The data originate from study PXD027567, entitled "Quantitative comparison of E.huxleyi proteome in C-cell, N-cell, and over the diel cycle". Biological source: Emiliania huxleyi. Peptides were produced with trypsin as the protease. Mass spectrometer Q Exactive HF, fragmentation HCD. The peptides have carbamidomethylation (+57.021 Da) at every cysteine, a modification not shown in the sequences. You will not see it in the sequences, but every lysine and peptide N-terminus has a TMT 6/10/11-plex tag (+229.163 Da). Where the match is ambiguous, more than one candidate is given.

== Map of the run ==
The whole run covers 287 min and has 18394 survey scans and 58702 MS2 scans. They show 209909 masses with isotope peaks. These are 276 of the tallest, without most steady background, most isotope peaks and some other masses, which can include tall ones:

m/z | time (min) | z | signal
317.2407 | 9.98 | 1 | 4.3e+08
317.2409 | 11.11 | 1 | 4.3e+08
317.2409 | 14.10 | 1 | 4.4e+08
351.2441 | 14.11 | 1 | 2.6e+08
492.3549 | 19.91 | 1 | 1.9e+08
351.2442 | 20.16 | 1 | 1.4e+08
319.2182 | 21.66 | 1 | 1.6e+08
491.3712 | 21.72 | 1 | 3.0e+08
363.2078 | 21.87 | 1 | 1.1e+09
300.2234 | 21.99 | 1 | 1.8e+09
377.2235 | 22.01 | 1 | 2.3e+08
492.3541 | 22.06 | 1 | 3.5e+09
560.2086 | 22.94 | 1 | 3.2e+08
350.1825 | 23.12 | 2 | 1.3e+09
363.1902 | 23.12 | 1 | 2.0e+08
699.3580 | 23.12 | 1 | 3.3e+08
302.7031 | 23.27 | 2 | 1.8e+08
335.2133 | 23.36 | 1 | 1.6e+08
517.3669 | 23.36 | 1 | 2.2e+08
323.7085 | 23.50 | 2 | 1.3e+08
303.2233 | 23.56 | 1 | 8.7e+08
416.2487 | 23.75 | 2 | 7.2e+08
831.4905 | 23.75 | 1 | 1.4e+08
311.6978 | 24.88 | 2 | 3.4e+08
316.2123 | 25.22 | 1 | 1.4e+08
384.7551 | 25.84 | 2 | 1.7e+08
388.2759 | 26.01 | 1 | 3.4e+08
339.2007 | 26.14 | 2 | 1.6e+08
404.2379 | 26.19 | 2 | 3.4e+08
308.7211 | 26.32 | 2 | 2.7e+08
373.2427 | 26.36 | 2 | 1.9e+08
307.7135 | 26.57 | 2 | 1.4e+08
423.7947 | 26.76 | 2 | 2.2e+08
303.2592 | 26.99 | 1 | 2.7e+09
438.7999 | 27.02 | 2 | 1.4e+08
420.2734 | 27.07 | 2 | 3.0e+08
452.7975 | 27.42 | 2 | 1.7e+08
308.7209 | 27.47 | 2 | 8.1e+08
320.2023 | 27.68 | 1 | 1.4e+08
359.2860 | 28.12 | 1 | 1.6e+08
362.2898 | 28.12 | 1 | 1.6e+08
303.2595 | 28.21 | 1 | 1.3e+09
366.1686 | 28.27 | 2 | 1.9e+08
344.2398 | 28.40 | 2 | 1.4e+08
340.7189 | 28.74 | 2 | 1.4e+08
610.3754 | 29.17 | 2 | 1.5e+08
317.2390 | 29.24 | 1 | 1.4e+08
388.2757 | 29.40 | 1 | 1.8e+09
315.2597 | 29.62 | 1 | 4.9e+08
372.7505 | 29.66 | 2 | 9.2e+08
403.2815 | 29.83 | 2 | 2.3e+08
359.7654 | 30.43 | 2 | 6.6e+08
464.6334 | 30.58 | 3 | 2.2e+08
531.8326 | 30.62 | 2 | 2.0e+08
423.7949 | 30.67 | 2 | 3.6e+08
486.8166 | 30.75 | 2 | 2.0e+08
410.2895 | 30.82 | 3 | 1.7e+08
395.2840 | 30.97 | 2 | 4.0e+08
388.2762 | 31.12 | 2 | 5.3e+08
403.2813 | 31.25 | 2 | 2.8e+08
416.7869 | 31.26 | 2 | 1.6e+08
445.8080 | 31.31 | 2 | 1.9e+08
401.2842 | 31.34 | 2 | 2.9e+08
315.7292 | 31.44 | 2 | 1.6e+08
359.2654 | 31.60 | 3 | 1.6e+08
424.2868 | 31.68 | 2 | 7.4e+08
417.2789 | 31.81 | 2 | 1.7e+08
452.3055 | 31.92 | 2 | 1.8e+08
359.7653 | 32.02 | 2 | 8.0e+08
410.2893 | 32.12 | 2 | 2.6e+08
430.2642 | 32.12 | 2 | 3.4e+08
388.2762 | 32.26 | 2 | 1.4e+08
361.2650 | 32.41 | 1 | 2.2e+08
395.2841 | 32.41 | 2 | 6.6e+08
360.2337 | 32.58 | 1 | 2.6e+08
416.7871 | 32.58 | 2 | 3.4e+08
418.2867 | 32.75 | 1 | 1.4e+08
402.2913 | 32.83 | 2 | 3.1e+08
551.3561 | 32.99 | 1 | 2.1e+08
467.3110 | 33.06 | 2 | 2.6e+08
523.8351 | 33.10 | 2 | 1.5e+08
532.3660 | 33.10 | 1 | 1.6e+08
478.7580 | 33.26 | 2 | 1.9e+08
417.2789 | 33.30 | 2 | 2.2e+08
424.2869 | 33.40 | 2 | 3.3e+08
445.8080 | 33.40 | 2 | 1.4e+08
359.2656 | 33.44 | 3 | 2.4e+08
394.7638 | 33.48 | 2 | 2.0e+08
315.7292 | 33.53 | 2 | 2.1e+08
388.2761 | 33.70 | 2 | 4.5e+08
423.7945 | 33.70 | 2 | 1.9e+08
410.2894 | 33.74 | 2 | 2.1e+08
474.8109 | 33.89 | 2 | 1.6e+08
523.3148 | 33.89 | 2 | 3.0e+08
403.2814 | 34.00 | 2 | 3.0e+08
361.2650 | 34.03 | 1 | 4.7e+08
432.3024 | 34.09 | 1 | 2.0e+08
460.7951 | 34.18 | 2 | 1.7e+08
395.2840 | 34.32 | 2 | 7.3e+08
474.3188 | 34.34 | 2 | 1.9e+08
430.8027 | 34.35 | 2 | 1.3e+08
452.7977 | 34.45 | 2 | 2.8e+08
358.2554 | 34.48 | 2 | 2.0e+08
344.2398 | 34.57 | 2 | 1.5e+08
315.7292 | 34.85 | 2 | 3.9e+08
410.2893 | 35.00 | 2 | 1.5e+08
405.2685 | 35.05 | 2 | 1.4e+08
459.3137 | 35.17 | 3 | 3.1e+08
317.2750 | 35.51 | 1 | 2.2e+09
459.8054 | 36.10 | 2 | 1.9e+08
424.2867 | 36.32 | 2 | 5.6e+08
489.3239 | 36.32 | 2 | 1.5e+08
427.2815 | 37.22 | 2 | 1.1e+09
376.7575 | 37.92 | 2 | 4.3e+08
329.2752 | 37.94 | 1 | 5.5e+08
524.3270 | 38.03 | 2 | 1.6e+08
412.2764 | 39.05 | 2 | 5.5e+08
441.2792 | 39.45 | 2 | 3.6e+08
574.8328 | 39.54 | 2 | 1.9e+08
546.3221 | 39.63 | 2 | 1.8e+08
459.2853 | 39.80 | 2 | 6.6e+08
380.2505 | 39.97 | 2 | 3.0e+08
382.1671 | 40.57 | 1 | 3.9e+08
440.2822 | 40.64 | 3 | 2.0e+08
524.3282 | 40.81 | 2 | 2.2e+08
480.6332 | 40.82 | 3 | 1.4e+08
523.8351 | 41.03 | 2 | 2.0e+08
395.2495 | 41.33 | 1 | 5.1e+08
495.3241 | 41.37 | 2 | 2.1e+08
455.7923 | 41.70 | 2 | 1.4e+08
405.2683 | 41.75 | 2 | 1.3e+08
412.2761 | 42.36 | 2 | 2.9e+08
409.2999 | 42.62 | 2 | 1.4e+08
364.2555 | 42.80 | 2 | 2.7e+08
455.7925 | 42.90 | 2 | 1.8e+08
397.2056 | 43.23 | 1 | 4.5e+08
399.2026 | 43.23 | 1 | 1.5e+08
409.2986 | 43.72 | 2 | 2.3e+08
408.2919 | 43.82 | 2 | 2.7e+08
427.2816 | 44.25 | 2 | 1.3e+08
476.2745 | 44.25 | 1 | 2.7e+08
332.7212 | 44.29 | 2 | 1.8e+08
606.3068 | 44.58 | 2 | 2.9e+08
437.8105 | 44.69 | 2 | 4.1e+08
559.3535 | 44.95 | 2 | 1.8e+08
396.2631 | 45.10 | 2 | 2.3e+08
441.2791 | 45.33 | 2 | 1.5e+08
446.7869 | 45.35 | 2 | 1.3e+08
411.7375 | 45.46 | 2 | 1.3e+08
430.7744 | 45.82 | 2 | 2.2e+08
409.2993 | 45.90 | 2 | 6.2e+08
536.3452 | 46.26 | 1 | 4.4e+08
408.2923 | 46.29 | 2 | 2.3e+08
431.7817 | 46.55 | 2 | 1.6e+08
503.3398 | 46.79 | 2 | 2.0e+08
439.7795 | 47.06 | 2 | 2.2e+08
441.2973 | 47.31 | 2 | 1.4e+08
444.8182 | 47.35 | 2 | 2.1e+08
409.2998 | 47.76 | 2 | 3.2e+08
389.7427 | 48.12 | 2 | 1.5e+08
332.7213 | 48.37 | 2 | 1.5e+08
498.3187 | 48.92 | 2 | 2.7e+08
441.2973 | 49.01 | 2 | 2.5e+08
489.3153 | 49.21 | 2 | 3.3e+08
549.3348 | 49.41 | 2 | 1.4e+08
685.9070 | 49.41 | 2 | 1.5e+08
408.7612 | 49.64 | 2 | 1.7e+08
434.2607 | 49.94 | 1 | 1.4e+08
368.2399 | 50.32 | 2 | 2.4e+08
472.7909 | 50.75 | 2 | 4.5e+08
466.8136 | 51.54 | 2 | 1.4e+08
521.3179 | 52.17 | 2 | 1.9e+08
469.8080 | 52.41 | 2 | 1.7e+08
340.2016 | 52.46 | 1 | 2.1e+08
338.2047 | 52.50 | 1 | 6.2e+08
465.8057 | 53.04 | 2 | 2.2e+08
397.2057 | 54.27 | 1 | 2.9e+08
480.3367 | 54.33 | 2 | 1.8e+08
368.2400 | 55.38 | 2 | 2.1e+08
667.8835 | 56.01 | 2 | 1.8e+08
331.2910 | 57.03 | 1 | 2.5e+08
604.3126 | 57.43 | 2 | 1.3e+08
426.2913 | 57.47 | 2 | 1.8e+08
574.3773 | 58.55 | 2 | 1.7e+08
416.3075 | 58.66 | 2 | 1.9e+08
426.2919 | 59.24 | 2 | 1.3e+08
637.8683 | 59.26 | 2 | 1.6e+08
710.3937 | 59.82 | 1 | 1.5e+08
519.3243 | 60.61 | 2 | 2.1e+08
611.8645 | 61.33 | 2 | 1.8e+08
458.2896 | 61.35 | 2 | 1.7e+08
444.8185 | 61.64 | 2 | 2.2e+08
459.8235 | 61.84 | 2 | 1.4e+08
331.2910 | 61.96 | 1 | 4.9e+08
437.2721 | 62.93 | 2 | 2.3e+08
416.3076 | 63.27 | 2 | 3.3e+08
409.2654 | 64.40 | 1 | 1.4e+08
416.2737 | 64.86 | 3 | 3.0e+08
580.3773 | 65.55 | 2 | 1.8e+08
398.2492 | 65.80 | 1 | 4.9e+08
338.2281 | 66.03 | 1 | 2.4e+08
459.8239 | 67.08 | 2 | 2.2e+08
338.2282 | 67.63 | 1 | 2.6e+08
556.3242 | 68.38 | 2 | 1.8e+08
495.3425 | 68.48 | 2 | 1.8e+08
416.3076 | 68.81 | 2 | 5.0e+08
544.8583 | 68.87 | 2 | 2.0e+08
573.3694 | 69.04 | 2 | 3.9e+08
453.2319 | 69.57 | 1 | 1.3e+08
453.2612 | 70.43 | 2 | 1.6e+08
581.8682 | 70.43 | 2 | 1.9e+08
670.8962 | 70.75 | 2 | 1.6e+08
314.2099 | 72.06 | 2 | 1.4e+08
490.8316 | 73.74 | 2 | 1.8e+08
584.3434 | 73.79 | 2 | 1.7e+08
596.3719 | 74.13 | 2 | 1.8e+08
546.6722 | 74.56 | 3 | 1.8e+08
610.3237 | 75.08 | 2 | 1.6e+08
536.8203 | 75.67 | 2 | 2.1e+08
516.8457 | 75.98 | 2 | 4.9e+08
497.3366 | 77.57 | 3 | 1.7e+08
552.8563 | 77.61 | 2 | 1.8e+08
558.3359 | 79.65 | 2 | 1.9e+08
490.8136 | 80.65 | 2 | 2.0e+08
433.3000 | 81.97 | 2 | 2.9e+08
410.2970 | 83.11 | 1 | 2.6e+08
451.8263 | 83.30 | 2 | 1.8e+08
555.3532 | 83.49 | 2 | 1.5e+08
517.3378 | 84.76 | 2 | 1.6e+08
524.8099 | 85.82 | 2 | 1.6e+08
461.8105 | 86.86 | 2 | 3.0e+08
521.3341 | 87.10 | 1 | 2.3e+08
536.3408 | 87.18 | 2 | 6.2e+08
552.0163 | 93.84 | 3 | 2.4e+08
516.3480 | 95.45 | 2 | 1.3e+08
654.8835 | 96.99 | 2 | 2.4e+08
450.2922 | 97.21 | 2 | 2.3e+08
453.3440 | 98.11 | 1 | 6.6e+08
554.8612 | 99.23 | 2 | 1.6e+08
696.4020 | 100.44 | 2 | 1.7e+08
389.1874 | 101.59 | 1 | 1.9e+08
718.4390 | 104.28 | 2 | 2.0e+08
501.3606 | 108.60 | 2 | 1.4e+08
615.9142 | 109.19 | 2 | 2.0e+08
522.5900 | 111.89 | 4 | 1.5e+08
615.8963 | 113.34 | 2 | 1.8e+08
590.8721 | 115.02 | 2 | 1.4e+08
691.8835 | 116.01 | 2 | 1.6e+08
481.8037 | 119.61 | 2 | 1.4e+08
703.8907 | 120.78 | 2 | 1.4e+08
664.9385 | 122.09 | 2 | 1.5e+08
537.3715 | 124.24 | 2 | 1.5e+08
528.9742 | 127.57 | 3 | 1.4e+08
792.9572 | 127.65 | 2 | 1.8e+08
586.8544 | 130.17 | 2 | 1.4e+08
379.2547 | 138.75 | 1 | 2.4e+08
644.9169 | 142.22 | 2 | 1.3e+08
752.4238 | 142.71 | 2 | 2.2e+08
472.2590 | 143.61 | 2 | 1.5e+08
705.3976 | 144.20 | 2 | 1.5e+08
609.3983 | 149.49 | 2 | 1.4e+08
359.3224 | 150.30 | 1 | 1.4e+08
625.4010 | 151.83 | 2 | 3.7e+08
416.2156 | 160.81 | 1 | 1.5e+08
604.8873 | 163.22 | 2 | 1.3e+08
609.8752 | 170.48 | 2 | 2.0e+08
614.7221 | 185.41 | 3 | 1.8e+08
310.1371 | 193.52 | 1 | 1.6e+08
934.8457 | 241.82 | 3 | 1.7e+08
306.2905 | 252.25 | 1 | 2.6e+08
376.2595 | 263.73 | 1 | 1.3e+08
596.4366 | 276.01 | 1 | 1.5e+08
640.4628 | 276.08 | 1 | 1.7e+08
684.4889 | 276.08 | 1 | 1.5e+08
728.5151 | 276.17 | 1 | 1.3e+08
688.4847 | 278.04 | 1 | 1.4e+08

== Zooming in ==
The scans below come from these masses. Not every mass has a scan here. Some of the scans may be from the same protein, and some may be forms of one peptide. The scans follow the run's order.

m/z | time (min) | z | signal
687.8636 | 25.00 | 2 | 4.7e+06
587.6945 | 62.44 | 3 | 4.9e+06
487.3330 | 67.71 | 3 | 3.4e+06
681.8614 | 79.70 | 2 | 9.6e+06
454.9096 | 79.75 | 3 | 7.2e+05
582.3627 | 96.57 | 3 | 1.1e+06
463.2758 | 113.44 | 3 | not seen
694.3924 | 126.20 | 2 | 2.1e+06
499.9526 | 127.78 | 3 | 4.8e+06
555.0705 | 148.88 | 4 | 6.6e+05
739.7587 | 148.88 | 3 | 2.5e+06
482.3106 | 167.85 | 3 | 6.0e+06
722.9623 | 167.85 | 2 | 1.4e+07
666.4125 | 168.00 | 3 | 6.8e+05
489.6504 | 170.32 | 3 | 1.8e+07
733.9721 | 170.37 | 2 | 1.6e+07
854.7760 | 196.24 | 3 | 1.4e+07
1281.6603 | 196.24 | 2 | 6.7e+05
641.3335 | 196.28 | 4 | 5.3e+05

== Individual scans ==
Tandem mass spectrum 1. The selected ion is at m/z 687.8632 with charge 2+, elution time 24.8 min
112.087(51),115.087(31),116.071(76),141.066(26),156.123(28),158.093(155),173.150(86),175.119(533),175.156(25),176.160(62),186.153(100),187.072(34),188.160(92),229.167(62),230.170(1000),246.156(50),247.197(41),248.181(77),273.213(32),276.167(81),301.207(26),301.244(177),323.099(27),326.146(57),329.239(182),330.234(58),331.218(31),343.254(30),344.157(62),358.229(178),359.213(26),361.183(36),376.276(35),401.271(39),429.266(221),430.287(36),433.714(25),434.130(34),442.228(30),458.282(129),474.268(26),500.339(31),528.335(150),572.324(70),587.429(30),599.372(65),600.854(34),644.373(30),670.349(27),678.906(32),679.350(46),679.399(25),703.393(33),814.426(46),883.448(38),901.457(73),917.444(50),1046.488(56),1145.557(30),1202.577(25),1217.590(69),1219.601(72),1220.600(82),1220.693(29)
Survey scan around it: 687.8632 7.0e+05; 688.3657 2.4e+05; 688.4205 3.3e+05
Peptide call: VENNQSIGER (99%)
Peak identities: 112.087: imm(R-NH3) | 158.093: y_1-NH3 | 175.119: y_1 | 230.170: intact tag | 301.244: a_1 | 329.239: b_1 | 344.157: y_3-NH3 | 361.183: y_3 | 430.287: a_2 | 458.282: b_2 | 474.268: y_4 | 572.324: b_3 | 679.350: p-NH3²⁺ | 814.426: b_5 | 883.448: b_6-H2O | 901.457: b_6 | 917.444: y_8 | 1046.488: y_9

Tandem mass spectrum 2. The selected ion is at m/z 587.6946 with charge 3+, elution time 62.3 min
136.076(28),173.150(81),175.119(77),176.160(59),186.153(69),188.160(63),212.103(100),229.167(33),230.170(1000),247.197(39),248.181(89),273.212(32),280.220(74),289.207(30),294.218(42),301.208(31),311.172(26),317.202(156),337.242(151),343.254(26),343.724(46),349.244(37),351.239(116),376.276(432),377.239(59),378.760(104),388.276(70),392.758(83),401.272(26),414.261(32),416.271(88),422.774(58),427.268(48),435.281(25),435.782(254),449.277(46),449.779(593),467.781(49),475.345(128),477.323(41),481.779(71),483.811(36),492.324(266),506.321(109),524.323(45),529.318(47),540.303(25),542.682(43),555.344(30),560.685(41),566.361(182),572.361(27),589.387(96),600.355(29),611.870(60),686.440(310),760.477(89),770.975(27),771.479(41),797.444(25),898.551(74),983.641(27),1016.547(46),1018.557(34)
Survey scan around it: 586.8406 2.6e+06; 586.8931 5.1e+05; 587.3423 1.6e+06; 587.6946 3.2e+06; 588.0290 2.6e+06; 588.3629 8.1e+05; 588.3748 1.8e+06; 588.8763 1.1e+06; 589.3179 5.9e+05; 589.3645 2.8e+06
Peptide call: KNM[Oxidation]NLPNVK (99%)
Peak identities: 230.170: intact tag | 294.218: b_1²⁺ | 311.172: int. PNV | 343.724: y_4²⁺ | 351.239: b_2²⁺ | 376.276: y_1 | 475.345: y_2 | 481.779: b_4²⁺ | 529.318: b_5-H2O²⁺ | 566.361: p-CH4SO³⁺ | 572.361: y_3-NH3 | 589.387: y_3 | 686.440: y_4 | 898.551: b_4-CH4SO

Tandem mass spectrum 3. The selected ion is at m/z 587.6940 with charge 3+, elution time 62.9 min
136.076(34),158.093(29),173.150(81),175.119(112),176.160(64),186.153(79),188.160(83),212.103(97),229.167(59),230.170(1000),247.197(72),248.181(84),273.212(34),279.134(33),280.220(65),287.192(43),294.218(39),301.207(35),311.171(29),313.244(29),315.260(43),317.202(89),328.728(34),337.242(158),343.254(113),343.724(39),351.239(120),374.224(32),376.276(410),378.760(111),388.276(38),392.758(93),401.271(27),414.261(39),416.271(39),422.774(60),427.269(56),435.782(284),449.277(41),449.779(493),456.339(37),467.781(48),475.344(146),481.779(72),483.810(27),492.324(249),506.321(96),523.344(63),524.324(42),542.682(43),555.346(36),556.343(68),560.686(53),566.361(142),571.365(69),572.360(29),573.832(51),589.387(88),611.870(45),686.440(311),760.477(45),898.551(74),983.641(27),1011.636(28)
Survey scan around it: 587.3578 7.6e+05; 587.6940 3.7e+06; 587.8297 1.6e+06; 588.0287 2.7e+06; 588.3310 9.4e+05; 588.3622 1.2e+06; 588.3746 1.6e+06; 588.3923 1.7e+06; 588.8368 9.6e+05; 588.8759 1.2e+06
Same precursor as scan 2. Recurring here: that scan's b_1²⁺, b_2²⁺, b_4²⁺, y_1, y_2, y_3, y_4 and y_4²⁺.
Peptide call: KNM[Oxidation]NLPNVK (99%)
Peak identities: 230.170: intact tag | 294.218: b_1²⁺ | 343.724: y_4²⁺ | 351.239: b_2²⁺ | 376.276: y_1 | 475.344: y_2 | 481.779: b_4²⁺ | 566.361: p-CH4SO³⁺ | 572.360: y_3-NH3 | 589.387: y_3 | 686.440: y_4 | 898.551: b_4-CH4SO | 1011.636: b_5-CH4SO

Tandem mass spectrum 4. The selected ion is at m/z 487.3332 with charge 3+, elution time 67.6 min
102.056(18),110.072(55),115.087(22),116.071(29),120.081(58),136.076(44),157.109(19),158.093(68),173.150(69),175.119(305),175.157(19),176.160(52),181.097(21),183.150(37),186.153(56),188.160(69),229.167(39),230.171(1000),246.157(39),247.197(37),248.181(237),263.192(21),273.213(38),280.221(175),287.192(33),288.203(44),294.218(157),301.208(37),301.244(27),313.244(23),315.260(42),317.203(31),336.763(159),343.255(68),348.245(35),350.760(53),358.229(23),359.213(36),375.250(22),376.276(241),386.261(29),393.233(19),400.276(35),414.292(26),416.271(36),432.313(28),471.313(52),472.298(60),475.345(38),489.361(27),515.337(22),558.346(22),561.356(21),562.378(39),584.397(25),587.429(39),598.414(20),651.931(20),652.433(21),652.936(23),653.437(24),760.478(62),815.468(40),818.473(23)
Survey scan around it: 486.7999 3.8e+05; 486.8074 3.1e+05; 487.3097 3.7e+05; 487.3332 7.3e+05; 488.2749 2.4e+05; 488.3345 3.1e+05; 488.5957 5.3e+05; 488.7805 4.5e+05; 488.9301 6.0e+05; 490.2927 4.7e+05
Peptide call: KIPTSVK (45%) or KLPTSVK (45%)
Mass alone cannot separate the I and L versions.
Peak identities under the best match: 230.171: intact tag | 294.218: b_1²⁺ | 350.760: b_2²⁺ | 376.276: y_1 | 475.345: y_2 | 562.378: y_3 | 587.429: b_1 | 760.478: y_5

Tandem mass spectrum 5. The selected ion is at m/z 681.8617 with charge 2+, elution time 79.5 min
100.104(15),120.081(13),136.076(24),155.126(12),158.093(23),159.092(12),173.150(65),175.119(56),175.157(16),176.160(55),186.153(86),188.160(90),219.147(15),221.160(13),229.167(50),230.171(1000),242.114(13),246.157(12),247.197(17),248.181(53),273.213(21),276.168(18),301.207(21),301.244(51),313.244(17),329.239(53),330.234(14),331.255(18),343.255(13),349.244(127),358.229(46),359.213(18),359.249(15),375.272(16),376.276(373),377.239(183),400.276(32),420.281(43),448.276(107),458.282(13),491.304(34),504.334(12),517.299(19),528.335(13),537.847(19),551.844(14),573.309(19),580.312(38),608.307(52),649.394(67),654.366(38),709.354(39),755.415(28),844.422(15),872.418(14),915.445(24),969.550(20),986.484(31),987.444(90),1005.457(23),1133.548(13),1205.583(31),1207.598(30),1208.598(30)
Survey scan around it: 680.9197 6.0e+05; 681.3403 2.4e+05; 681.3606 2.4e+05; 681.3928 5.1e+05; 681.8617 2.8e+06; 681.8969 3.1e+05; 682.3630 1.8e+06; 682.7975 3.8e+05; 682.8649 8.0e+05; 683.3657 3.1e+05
Peptide call: FACTYDK (99%)
Peak identities: 120.081: imm(F) | 136.076: imm(Y) | 230.171: intact tag | 349.244: a_1 | 359.249: y_1-NH3 | 376.276: y_1 | 377.239: b_1 | 420.281: a_2 | 448.276: b_2 | 491.304: y_2 | 580.312: a_3 | 608.307: b_3 | 654.366: y_3 | 709.354: b_4 | 755.415: y_4 | 844.422: a_5 | 872.418: b_5 | 915.445: y_5 | 986.484: y_6 | 987.444: b_6

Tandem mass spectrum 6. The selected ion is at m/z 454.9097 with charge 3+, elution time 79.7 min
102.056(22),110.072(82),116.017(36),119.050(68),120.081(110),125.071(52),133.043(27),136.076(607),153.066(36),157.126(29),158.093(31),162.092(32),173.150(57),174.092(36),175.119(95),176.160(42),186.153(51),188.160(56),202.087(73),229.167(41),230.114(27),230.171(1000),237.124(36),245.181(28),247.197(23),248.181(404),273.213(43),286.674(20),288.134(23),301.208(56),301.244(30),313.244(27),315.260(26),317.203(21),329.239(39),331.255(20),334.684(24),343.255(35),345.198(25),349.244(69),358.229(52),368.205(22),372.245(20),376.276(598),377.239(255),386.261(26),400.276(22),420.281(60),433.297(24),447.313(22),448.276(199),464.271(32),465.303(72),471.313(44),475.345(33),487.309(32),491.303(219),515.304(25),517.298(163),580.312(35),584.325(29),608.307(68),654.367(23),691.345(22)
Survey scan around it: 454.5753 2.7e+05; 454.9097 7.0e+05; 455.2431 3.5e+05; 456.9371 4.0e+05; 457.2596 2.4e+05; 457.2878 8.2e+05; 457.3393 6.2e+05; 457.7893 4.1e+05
The same neutral mass as scan 5, at another charge and at about the same time. The peaks in common include that scan's b_1, b_2, b_3, y_1, y_2 and y_3.
Peptide call: FACTYDK (98%)
Peak identities: 120.081: imm(F) | 133.043: imm(C(cam)) | 136.076: imm(Y) | 230.171: intact tag | 349.244: a_1 | 376.276: y_1 | 377.239: b_1 | 420.281: a_2 | 448.276: b_2 | 491.303: y_2 | 580.312: a_3 | 608.307: b_3 | 654.367: y_3 | 691.345: b_4-H2O

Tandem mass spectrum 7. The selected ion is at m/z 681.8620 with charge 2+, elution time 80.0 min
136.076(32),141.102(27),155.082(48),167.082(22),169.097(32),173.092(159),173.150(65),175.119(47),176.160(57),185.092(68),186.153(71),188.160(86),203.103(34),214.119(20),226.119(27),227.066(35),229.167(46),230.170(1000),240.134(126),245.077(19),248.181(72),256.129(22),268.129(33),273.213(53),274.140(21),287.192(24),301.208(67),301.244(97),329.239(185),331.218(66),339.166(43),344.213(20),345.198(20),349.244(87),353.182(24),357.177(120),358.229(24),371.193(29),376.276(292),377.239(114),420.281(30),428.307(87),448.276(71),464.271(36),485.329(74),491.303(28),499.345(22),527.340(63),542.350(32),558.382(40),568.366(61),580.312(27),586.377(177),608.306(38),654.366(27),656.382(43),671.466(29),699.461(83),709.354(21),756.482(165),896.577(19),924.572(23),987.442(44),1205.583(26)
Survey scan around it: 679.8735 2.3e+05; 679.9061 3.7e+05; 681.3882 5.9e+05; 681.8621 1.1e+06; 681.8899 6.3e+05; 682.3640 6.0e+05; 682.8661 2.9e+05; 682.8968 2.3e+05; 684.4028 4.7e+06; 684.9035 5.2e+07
The same precursor as scan 5. The peaks in common include that scan's b_1, b_2, b_3, b_4, b_6, y_1, y_2 and y_3.
Peptide call: FACTYDK (99%)
Peak identities: 136.076: imm(Y) | 230.170: intact tag | 349.244: a_1 | 376.276: y_1 | 377.239: b_1 | 420.281: a_2 | 448.276: b_2 | 491.303: y_2 | 580.312: a_3 | 608.306: b_3 | 654.366: y_3 | 709.354: b_4 | 987.442: b_6

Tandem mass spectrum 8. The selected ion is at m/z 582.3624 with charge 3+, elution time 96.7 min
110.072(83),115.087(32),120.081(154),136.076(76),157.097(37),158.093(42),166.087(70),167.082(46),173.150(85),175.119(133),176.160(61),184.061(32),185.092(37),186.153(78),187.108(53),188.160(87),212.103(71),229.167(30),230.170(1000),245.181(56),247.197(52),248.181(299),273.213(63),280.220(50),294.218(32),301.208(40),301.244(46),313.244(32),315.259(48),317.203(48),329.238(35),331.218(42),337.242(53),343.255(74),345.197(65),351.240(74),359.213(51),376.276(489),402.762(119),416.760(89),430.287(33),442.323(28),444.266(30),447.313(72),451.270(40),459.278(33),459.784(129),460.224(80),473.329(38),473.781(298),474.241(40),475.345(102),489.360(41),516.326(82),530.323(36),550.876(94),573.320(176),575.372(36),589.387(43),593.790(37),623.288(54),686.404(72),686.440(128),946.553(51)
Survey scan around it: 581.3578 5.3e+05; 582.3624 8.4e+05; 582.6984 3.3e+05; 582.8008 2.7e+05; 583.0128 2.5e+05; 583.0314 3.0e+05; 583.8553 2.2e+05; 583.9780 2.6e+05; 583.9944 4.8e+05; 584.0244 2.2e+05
Against scan 3, the neutral mass is about 15.99 Da lighter. Recurring here: that scan's b_1²⁺, b_2²⁺, y_1, y_2, y_3 and y_4. Shifted by that mass, divided by the ion's charge: that scan's b_4²⁺ to 473.781.
Peptide call: KNMNLPNVK (99%)
Peak identities: 230.170: intact tag | 294.218: b_1²⁺ | 351.240: b_2²⁺ | 376.276: y_1 | 416.760: b_3²⁺ | 473.781: b_4²⁺ | 475.345: y_2 | 530.323: b_5²⁺ | 589.387: y_3 | 686.440: y_4 | 946.553: b_4

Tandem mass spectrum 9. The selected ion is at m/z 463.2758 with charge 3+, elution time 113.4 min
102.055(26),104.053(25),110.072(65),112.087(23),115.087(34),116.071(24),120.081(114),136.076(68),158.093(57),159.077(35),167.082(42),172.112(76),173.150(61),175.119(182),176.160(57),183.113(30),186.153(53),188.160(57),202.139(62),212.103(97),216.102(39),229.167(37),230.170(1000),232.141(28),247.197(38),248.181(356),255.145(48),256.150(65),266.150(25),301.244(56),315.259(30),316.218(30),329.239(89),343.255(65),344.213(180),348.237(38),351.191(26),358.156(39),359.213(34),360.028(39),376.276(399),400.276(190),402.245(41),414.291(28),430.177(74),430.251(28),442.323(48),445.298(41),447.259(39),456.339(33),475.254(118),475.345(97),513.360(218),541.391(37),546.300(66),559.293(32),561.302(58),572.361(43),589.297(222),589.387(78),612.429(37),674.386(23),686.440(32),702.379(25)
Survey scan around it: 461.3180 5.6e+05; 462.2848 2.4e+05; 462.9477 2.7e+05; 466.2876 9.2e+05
Against scan 8, this peptide measures about 357.26 Da lighter. Recurring here: scan 8's y_1, y_2, y_3 and y_4. Moved by the same mass: that scan's b_4 to 589.297 (b_3 here).
Peptide call: NMNLPNVK (99%)
Peak identities: 104.053: imm(M) | 230.170: intact tag | 316.218: a_1 | 344.213: b_1 | 376.276: y_1 | 447.259: a_2 | 475.254: b_2 | 475.345: y_2 | 561.302: a_3 | 572.361: y_3-NH3 | 589.297: b_3 | 589.387: y_3 | 674.386: a_4 | 686.440: y_4 | 702.379: b_4

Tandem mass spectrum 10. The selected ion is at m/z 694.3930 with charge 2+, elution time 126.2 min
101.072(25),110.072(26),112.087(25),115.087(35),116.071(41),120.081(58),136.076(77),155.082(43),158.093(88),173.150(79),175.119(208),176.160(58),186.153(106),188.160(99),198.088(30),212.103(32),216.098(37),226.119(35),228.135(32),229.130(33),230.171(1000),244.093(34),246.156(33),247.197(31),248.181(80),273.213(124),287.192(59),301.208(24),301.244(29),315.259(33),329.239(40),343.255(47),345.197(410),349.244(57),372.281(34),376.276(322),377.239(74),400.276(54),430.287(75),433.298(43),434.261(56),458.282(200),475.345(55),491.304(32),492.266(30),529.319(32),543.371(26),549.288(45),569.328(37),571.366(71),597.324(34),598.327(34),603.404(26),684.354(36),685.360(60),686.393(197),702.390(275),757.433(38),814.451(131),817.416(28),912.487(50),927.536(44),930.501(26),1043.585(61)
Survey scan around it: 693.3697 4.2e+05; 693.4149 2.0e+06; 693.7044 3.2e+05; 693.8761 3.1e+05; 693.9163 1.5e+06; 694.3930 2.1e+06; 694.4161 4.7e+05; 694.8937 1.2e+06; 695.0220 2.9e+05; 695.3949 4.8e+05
Peptide call: DLIDAGLNTAR (99%)
Peak identities: 112.087: imm(R-NH3) | 158.093: y_1-NH3 | 175.119: y_1 | 229.130: y_2-NH3 | 230.171: intact tag | 244.093: int. DAG | 246.156: y_2 | 345.197: b_1 | 430.287: a_2 | 458.282: b_2 | 543.371: a_3 | 571.366: b_3 | 685.360: y_7-NH3 | 686.393: b_4 | 702.390: y_7 | 757.433: b_5 | 814.451: b_6 | 817.416: y_8 | 912.487: y_9-H2O | 927.536: b_7 | 930.501: y_9 | 1043.585: y_10

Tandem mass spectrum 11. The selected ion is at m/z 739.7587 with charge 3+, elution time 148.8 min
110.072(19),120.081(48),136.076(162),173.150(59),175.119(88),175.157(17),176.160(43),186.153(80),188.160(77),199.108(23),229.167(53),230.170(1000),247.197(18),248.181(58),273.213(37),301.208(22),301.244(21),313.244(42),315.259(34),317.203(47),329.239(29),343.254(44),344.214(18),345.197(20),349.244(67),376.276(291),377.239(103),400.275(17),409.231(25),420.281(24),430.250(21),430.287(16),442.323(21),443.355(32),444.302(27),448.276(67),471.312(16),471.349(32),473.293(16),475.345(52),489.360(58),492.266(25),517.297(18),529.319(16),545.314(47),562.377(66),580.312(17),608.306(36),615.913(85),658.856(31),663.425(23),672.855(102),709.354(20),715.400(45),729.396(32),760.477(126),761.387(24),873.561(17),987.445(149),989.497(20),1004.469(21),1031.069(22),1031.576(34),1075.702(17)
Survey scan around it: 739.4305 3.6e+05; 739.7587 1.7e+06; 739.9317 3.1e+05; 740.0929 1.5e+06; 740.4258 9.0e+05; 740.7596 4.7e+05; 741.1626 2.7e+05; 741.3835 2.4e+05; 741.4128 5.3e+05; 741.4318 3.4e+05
Relative to scan 7, the neutral mass is about 854.54 Da heavier. The peaks in common include scan 7's b_1, b_2, b_3, b_4, b_6 and y_1.
Peptide call: FACTYDKLPTSVK (99%)
Peak identities: 120.081: imm(F) | 136.076: imm(Y) | 230.170: intact tag | 349.244: a_1 | 376.276: y_1 | 377.239: b_1 | 420.281: a_2 | 448.276: b_2 | 475.345: y_2 | 562.377: y_3 | 580.312: a_3 | 608.306: b_3 | 615.913: y_7²⁺ | 663.425: y_4 | 672.855: b_7²⁺ | 709.354: b_4 | 729.396: b_8²⁺ | 760.477: y_5 | 873.561: y_6 | 987.445: b_6

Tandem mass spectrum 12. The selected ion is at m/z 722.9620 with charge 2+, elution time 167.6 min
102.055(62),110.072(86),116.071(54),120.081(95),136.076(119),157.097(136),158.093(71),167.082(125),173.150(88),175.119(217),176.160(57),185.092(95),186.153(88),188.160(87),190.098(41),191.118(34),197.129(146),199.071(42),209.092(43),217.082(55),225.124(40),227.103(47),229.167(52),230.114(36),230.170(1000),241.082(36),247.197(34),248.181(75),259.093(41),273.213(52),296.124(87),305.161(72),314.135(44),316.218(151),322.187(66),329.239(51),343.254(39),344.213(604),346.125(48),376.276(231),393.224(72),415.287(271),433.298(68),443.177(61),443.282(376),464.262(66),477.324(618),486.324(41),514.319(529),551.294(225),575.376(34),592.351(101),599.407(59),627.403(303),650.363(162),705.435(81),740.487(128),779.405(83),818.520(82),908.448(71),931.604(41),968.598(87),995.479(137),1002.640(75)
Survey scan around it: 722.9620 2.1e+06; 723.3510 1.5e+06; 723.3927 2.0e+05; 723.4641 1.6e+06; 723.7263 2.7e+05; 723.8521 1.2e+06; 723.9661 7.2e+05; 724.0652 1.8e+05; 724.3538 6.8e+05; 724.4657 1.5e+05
Peptide call: NVAILLDTK (99%)
Peak identities: 199.071: int. DT-H2O | 217.082: int. DT | 230.170: intact tag | 316.218: a_1 | 344.213: b_1 | 376.276: y_1 | 415.287: a_2 | 443.282: b_2 | 477.324: y_2 | 486.324: a_3 | 514.319: b_3 | 592.351: y_3 | 599.407: a_4 | 627.403: b_4 | 705.435: y_4 | 740.487: b_5 | 818.520: y_5 | 931.604: y_6 | 968.598: b_7 | 1002.640: y_7

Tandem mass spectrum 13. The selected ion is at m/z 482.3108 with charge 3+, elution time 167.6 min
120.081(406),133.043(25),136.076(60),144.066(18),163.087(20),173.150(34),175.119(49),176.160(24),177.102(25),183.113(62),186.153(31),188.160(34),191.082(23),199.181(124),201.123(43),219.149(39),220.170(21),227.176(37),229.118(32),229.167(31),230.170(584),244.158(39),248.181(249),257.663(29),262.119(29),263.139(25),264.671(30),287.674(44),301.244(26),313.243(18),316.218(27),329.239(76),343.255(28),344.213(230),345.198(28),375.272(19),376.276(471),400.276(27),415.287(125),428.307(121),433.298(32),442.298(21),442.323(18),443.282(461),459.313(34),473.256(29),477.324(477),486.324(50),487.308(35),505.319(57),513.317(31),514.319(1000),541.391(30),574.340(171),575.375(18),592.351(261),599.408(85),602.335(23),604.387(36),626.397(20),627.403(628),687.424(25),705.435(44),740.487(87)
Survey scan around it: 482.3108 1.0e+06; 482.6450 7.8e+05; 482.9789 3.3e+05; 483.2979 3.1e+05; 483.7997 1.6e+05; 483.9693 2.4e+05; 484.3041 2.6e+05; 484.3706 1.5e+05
The same neutral mass as scan 12, in a different charge state and at about the same time. Recurring here: scan 12's b_2, b_3, b_4, b_5, y_1, y_2, y_3 and y_4.
Peptide call: NVAILLDTK (99%)
Peak identities: 199.181: int. IL-CO | 201.123: int. LD-CO | 227.176: int. IL | 229.118: int. LD | 230.170: intact tag | 287.674: y_3-H2O²⁺ | 316.218: a_1 | 344.213: b_1 | 376.276: y_1 | 415.287: a_2 | 443.282: b_2 | 459.313: y_2-H2O | 477.324: y_2 | 486.324: a_3 | 514.319: b_3 | 574.340: y_3-H2O | 592.351: y_3 | 599.408: a_4 | 627.403: b_4 | 687.424: y_4-H2O | 705.435: y_4 | 740.487: b_5

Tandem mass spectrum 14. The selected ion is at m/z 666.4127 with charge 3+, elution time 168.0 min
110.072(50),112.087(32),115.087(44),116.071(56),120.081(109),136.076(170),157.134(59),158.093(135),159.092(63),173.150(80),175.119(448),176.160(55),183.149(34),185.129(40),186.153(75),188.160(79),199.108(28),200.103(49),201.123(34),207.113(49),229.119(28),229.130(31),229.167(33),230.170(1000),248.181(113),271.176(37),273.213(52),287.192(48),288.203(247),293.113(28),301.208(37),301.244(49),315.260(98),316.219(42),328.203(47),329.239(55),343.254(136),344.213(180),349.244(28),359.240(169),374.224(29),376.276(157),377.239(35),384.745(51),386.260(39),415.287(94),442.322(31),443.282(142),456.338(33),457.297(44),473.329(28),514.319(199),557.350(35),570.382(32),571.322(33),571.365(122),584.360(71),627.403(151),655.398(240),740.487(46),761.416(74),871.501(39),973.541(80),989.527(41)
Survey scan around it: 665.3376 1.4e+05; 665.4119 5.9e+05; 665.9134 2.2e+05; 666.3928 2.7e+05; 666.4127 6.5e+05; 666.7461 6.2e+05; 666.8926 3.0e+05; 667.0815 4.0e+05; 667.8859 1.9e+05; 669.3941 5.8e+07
Compared with scan 13, the neutral mass is about 552.31 Da heavier. The peaks in common include that scan's b_1, b_2, b_3, b_4 and b_5.
Peptide call: NVAILLDTKGPEIR (99%)
Peak identities: 112.087: imm(R-NH3) | 158.093: y_1-NH3 | 175.119: y_1 | 230.170: intact tag | 271.176: y_2-NH3 | 288.203: y_2 | 316.219: a_1 | 344.213: b_1 | 415.287: a_2 | 443.282: b_2 | 514.319: b_3 | 571.322: y_5 | 627.403: b_4 | 740.487: b_5

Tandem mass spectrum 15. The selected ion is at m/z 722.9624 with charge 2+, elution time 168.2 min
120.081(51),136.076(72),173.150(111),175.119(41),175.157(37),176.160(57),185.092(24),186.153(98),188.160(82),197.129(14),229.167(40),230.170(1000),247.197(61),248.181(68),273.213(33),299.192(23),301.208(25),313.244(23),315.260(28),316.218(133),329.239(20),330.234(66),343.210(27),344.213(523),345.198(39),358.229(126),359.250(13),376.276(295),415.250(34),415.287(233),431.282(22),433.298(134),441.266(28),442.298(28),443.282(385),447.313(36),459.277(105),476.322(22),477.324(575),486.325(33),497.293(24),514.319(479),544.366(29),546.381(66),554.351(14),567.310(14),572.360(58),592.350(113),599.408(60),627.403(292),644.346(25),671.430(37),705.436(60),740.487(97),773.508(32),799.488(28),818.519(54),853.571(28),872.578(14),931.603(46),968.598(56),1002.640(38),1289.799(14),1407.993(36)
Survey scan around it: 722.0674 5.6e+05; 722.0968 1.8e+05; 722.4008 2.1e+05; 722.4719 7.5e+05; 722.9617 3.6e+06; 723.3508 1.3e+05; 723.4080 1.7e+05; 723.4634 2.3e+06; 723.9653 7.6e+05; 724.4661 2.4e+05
Same neutral mass as scan 13, in a different charge state. The peaks in common include that scan's b_2, b_3, b_4, b_5, y_1, y_2, y_3 and y_4.
Peptide call: NVAILLDTK (99%)
Peak identities: 230.170: intact tag | 316.218: a_1 | 344.213: b_1 | 359.250: y_1-NH3 | 376.276: y_1 | 415.287: a_2 | 443.282: b_2 | 477.324: y_2 | 486.325: a_3 | 497.293: b_3-NH3 | 514.319: b_3 | 592.350: y_3 | 599.408: a_4 | 627.403: b_4 | 705.436: y_4 | 740.487: b_5 | 818.519: y_5 | 853.571: b_6 | 931.603: y_6 | 968.598: b_7 | 1002.640: y_7

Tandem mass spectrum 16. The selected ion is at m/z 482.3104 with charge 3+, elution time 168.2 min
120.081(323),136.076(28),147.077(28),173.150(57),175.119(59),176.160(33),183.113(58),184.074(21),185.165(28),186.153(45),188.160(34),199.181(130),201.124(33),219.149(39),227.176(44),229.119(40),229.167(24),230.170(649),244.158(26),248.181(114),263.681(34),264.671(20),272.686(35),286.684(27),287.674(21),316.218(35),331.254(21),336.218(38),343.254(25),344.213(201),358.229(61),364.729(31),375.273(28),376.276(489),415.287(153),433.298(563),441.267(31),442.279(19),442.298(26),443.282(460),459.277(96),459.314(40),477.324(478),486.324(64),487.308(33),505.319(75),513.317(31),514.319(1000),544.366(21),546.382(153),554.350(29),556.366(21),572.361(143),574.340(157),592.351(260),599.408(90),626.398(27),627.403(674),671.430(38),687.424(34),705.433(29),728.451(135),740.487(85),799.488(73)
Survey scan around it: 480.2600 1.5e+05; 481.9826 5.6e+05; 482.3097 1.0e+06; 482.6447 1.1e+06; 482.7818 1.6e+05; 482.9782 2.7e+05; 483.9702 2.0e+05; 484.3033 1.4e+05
The same neutral mass as scan 12, in a different charge state. The peaks in common include that scan's b_2, b_3, b_4, b_5, y_1, y_2, y_3 and y_4.
Peptide call: NVAILLDTK (99%)
Peak identities: 199.181: int. IL-CO | 201.124: int. LD-CO | 227.176: int. IL | 229.119: int. LD | 230.170: intact tag | 287.674: y_3-H2O²⁺ | 316.218: a_1 | 344.213: b_1 | 376.276: y_1 | 415.287: a_2 | 443.282: b_2 | 459.314: y_2-H2O | 477.324: y_2 | 486.324: a_3 | 514.319: b_3 | 574.340: y_3-H2O | 592.351: y_3 | 599.408: a_4 | 627.403: b_4 | 687.424: y_4-H2O | 705.433: y_4 | 740.487: b_5

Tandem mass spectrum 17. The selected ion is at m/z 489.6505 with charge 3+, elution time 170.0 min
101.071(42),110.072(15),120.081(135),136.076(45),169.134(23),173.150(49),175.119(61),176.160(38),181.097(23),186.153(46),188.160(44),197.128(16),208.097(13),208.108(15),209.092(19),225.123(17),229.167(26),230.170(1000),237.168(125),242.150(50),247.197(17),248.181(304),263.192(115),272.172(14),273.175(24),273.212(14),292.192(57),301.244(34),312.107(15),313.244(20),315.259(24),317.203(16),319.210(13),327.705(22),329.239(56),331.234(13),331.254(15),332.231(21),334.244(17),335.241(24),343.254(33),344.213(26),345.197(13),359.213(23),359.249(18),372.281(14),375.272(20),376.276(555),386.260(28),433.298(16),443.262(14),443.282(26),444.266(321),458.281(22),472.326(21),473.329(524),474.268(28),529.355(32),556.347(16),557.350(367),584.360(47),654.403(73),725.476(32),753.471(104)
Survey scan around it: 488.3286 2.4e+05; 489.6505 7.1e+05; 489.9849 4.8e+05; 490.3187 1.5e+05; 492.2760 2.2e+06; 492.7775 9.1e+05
Peptide call: VDLPVLQPK (99%)
Peak identities: 101.071: imm(Q) | 169.134: int. PV-CO | 197.128: int. PV | 230.170: intact tag | 237.168: y_2²⁺ | 242.150: int. LQ | 301.244: a_1 | 329.239: b_1 | 359.249: y_1-NH3 | 376.276: y_1 | 444.266: b_2 | 473.329: y_2 | 529.355: a_3 | 557.350: b_3 | 584.360: y_3-NH3 | 654.403: b_4 | 725.476: a_5 | 753.471: b_5

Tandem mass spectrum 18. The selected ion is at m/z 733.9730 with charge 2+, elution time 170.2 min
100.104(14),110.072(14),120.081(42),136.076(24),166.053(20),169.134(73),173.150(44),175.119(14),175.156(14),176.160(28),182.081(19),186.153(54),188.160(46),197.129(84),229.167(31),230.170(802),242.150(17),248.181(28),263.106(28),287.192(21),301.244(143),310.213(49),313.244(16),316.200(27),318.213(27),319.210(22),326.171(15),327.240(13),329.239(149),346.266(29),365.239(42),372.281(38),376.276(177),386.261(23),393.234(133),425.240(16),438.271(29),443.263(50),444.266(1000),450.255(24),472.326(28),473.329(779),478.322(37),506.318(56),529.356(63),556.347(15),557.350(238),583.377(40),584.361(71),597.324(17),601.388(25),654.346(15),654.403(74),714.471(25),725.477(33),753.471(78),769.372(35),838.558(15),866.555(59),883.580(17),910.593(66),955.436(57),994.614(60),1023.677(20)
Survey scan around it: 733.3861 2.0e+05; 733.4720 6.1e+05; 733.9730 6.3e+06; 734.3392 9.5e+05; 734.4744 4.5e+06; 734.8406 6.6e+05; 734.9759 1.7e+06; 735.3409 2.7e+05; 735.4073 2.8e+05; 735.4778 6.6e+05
The same neutral mass as scan 17, at another charge and at about the same time. Shared peaks include scan 17's b_1, b_2, b_3, b_4, b_5, y_1 and y_2.
Peptide call: VDLPVLQPK (99%)
Peak identities: 169.134: int. PV-CO | 197.129: int. PV | 230.170: intact tag | 242.150: int. LQ | 301.244: a_1 | 310.213: int. LPV | 326.171: int. DLP | 329.239: b_1 | 376.276: y_1 | 425.240: int. DLPV | 438.271: int. PVLQ | 444.266: b_2 | 473.329: y_2 | 529.356: a_3 | 557.350: b_3 | 583.377: y_3-H2O | 584.361: y_3-NH3 | 601.388: y_3 | 654.403: b_4 | 714.471: y_4 | 725.477: a_5 | 753.471: b_5 | 838.558: a_6 | 866.555: b_6 | 910.593: y_6 | 994.614: b_7 | 1023.677: y_7

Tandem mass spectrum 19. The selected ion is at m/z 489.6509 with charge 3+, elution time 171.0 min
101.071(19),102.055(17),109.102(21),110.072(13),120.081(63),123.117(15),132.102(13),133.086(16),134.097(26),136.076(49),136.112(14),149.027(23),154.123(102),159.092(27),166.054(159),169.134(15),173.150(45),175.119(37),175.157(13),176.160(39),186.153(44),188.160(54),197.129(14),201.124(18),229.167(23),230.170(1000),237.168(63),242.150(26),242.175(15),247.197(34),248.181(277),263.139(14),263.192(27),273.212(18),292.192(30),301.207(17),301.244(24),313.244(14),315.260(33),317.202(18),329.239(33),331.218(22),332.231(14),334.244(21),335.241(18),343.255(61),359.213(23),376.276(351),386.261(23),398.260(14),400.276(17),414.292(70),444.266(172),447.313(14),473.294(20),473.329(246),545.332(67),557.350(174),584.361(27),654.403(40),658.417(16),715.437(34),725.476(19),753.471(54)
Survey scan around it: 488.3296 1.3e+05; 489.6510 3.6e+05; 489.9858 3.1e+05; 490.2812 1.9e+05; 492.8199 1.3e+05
Same neutral mass as scan 18, at another charge. Recurring here: scan 18's b_1, b_2, b_3, b_4, b_5, y_1 and y_2.
Peptide call: VDLPVLQPK (99%)
Peak identities: 101.071: imm(Q) | 230.170: intact tag | 237.168: y_2²⁺ | 301.244: a_1 | 329.239: b_1 | 376.276: y_1 | 444.266: b_2 | 473.329: y_2 | 557.350: b_3 | 584.361: y_3-NH3 | 654.403: b_4 | 725.476: a_5 | 753.471: b_5

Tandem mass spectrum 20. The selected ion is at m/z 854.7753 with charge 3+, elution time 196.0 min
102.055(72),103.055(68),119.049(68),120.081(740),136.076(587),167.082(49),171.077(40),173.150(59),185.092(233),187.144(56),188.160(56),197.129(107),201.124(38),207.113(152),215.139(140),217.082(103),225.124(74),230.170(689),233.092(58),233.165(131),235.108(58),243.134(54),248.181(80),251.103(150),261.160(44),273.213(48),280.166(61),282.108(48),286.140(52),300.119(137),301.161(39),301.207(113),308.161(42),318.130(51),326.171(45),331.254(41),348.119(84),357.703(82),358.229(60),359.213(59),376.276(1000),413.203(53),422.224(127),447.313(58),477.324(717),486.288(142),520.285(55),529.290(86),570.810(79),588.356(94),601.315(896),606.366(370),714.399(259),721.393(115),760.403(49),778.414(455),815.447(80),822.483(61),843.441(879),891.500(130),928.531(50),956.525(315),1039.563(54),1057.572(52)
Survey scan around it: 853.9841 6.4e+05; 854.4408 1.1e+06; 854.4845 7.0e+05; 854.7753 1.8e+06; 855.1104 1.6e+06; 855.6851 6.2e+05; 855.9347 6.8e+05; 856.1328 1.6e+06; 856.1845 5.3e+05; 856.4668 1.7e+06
Peptide call: AGQDLELTTDYSFLGDETK picked at isotope +1 (99%)
Peak identities: 102.055: imm(E) | 120.081: imm(F) | 136.076: imm(Y) | 187.144: int. LT-CO | 197.129: int. LT-H2O | 207.113: int. SF-CO | 215.139: int. LT | 217.082: int. TD | 225.124: int. LE-H2O | 230.170: intact tag | 233.092: int. YS-H2O | 233.165: int. FL-CO | 235.108: int. SF | 243.134: int. LE | 251.103: int. YS | 261.160: int. FL | 273.213: a_1 | 286.140: int. LGD | 300.119: int. TTD-H2O | 301.207: b_1 | 318.130: int. TTD | 358.229: b_2 | 376.276: y_1 | 477.324: y_2 | 486.288: b_3 | 588.356: y_3-H2O | 601.315: b_4 | 606.366: y_3 | 714.399: b_5 | 721.393: y_4 | 760.403: y_5-H2O | 778.414: y_5 | 815.447: a_6 | 843.441: b_6 | 891.500: y_6 | 928.531: a_7 | 956.525: b_7 | 1039.563: b_8-H2O | 1057.572: b_8

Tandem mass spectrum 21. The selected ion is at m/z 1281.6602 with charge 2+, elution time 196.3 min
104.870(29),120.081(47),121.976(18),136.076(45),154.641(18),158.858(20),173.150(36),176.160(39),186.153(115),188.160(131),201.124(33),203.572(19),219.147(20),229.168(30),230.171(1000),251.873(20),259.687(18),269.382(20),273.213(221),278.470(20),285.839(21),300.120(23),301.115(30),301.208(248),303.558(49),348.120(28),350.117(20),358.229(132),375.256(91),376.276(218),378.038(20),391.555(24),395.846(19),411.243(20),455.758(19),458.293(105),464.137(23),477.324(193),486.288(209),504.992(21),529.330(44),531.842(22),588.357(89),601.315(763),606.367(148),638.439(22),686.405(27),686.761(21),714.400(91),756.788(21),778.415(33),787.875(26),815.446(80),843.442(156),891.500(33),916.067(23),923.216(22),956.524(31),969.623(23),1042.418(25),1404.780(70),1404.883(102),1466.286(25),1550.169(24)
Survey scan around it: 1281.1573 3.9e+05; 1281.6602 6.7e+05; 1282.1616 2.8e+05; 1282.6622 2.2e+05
Peptide call: AGQDLELTTDYSFLGDETK picked at isotope +1 (99%)
Peak identities: 120.081: imm(F) | 136.076: imm(Y) | 230.171: intact tag | 273.213: a_1 | 301.115: int. GQD | 301.208: b_1 | 358.229: b_2 | 376.276: y_1 | 458.293: a_3 | 477.324: y_2 | 486.288: b_3 | 588.357: y_3-H2O | 601.315: b_4 | 606.367: y_3 | 686.405: a_5 | 714.400: b_5 | 778.415: y_5 | 815.446: a_6 | 843.442: b_6 | 891.500: y_6 | 956.524: b_7

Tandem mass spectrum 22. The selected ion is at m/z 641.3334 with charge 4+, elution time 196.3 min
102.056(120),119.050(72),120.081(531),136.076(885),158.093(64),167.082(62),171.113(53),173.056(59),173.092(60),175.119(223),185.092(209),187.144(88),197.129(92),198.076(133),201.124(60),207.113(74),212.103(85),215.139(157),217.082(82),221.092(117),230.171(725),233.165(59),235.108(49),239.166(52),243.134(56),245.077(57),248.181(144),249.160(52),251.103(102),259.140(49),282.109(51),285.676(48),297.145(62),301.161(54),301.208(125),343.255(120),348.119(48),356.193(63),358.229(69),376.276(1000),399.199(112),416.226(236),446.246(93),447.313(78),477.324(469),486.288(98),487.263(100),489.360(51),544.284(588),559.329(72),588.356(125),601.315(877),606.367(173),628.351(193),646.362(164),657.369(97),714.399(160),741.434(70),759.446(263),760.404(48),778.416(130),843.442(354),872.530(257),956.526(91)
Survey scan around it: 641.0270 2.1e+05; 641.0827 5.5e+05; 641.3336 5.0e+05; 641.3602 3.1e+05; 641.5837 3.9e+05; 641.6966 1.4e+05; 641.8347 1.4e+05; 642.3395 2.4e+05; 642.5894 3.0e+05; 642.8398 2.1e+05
Peptide call: AGQDLELTTDYSFLGDETK picked at isotope +1 (99%)
Peak identities: 102.056: imm(E) | 120.081: imm(F) | 136.076: imm(Y) | 171.113: int. LG | 173.056: int. GD | 187.144: int. LT-CO | 197.129: int. LT-H2O | 207.113: int. SF-CO | 215.139: int. LT | 217.082: int. TD | 230.171: intact tag | 235.108: int. SF | 239.166: y_2²⁺ | 243.134: int. LE | 245.077: int. DE | 251.103: int. YS | 301.208: b_1 | 358.229: b_2 | 376.276: y_1 | 477.324: y_2 | 486.288: b_3 | 588.356: y_3-H2O | 601.315: b_4 | 606.367: y_3 | 714.399: b_5 | 760.404: y_5-H2O | 778.416: y_5 | 843.442: b_6 | 956.526: b_7

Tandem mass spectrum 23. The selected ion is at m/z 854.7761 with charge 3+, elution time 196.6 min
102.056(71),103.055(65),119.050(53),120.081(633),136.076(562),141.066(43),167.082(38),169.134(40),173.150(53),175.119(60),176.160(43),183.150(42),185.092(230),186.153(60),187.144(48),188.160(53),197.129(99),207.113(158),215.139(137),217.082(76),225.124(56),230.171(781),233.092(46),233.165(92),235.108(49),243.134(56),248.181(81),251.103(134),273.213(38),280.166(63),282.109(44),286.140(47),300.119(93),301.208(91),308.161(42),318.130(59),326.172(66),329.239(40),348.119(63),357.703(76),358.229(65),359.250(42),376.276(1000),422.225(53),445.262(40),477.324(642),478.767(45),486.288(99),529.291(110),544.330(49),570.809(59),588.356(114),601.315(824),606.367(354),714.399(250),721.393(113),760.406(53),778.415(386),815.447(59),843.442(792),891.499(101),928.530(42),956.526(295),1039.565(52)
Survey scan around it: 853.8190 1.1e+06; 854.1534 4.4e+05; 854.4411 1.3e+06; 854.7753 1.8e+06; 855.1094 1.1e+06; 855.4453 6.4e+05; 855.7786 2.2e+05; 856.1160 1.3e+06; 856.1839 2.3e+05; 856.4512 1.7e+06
Peptide call: AGQDLELTTDYSFLGDETK picked at isotope +1 (99%)
Peak identities: 102.056: imm(E) | 120.081: imm(F) | 136.076: imm(Y) | 187.144: int. LT-CO | 197.129: int. LT-H2O | 207.113: int. SF-CO | 215.139: int. LT | 217.082: int. TD | 225.124: int. LE-H2O | 230.171: intact tag | 233.092: int. YS-H2O | 235.108: int. SF | 243.134: int. LE | 251.103: int. YS | 273.213: a_1 | 286.140: int. LGD | 300.119: int. TTD-H2O | 301.208: b_1 | 318.130: int. TTD | 358.229: b_2 | 359.250: y_1-NH3 | 376.276: y_1 | 477.324: y_2 | 486.288: b_3 | 588.356: y_3-H2O | 601.315: b_4 | 606.367: y_3 | 714.399: b_5 | 721.393: y_4 | 760.406: y_5-H2O | 778.415: y_5 | 815.447: a_6 | 843.442: b_6 | 891.499: y_6 | 928.530: a_7 | 956.526: b_7 | 1039.565: b_8-H2O

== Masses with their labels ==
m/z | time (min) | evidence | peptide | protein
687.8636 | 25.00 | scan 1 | VENNQSIGER | Pyruvate kinase (A0A7S3X5L6)
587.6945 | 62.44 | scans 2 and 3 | KNM[Oxidation]NLPNVK | Pyruvate kinase (A0A7S3X5L6)
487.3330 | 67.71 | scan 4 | KIPTSVK (I or L uncertain) | Pyruvate kinase (A0A7S3X5L6)
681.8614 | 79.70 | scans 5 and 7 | FACTYDK | Pyruvate kinase (A0A7S3X5L6)
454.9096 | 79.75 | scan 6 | FACTYDK | Pyruvate kinase (A0A7S3X5L6)
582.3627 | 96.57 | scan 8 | KNMNLPNVK | Pyruvate kinase (A0A7S3X5L6)
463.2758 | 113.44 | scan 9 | NMNLPNVK | Pyruvate kinase (A0A7S3X5L6)
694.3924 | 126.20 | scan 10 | DLIDAGLNTAR | Pyruvate kinase (A0A7S3X5L6)
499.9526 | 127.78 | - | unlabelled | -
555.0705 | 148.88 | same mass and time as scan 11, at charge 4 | FACTYDKLPTSVK | Pyruvate kinase (A0A7S3X5L6)
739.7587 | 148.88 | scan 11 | FACTYDKLPTSVK | Pyruvate kinase (A0A7S3X5L6)
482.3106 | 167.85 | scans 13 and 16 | NVAILLDTK | Pyruvate kinase (A0A7S3X5L6)
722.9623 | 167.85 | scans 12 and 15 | NVAILLDTK | Pyruvate kinase (A0A7S3X5L6)
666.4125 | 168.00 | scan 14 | NVAILLDTKGPEIR | Pyruvate kinase (A0A7S3X5L6)
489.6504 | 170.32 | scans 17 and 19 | VDLPVLQPK | Pyruvate kinase (A0A7S3X5L6)
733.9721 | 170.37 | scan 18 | VDLPVLQPK | Pyruvate kinase (A0A7S3X5L6)
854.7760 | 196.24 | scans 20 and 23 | AGQDLELTTDYSFLGDETK picked at isotope +1 | Pyruvate kinase (A0A7S3X5L6)
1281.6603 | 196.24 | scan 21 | AGQDLELTTDYSFLGDETK picked at isotope +1 | Pyruvate kinase (A0A7S3X5L6)
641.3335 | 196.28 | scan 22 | AGQDLELTTDYSFLGDETK picked at isotope +1 | Pyruvate kinase (A0A7S3X5L6)

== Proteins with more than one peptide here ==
- Scans 1, 2, 3, 4, 5, 6, 7, 8, 9, 10, 11, 12, 13, 14, 15, 16, 17, 18, 19, 20, 21, 22 and 23: 11 peptides of Pyruvate kinase (EHUX00137_LOCUS46389, A0A7S3X5L6). These scans cover residues 39-49, 78-91, 107-138 and 166-193 of its 514 residues.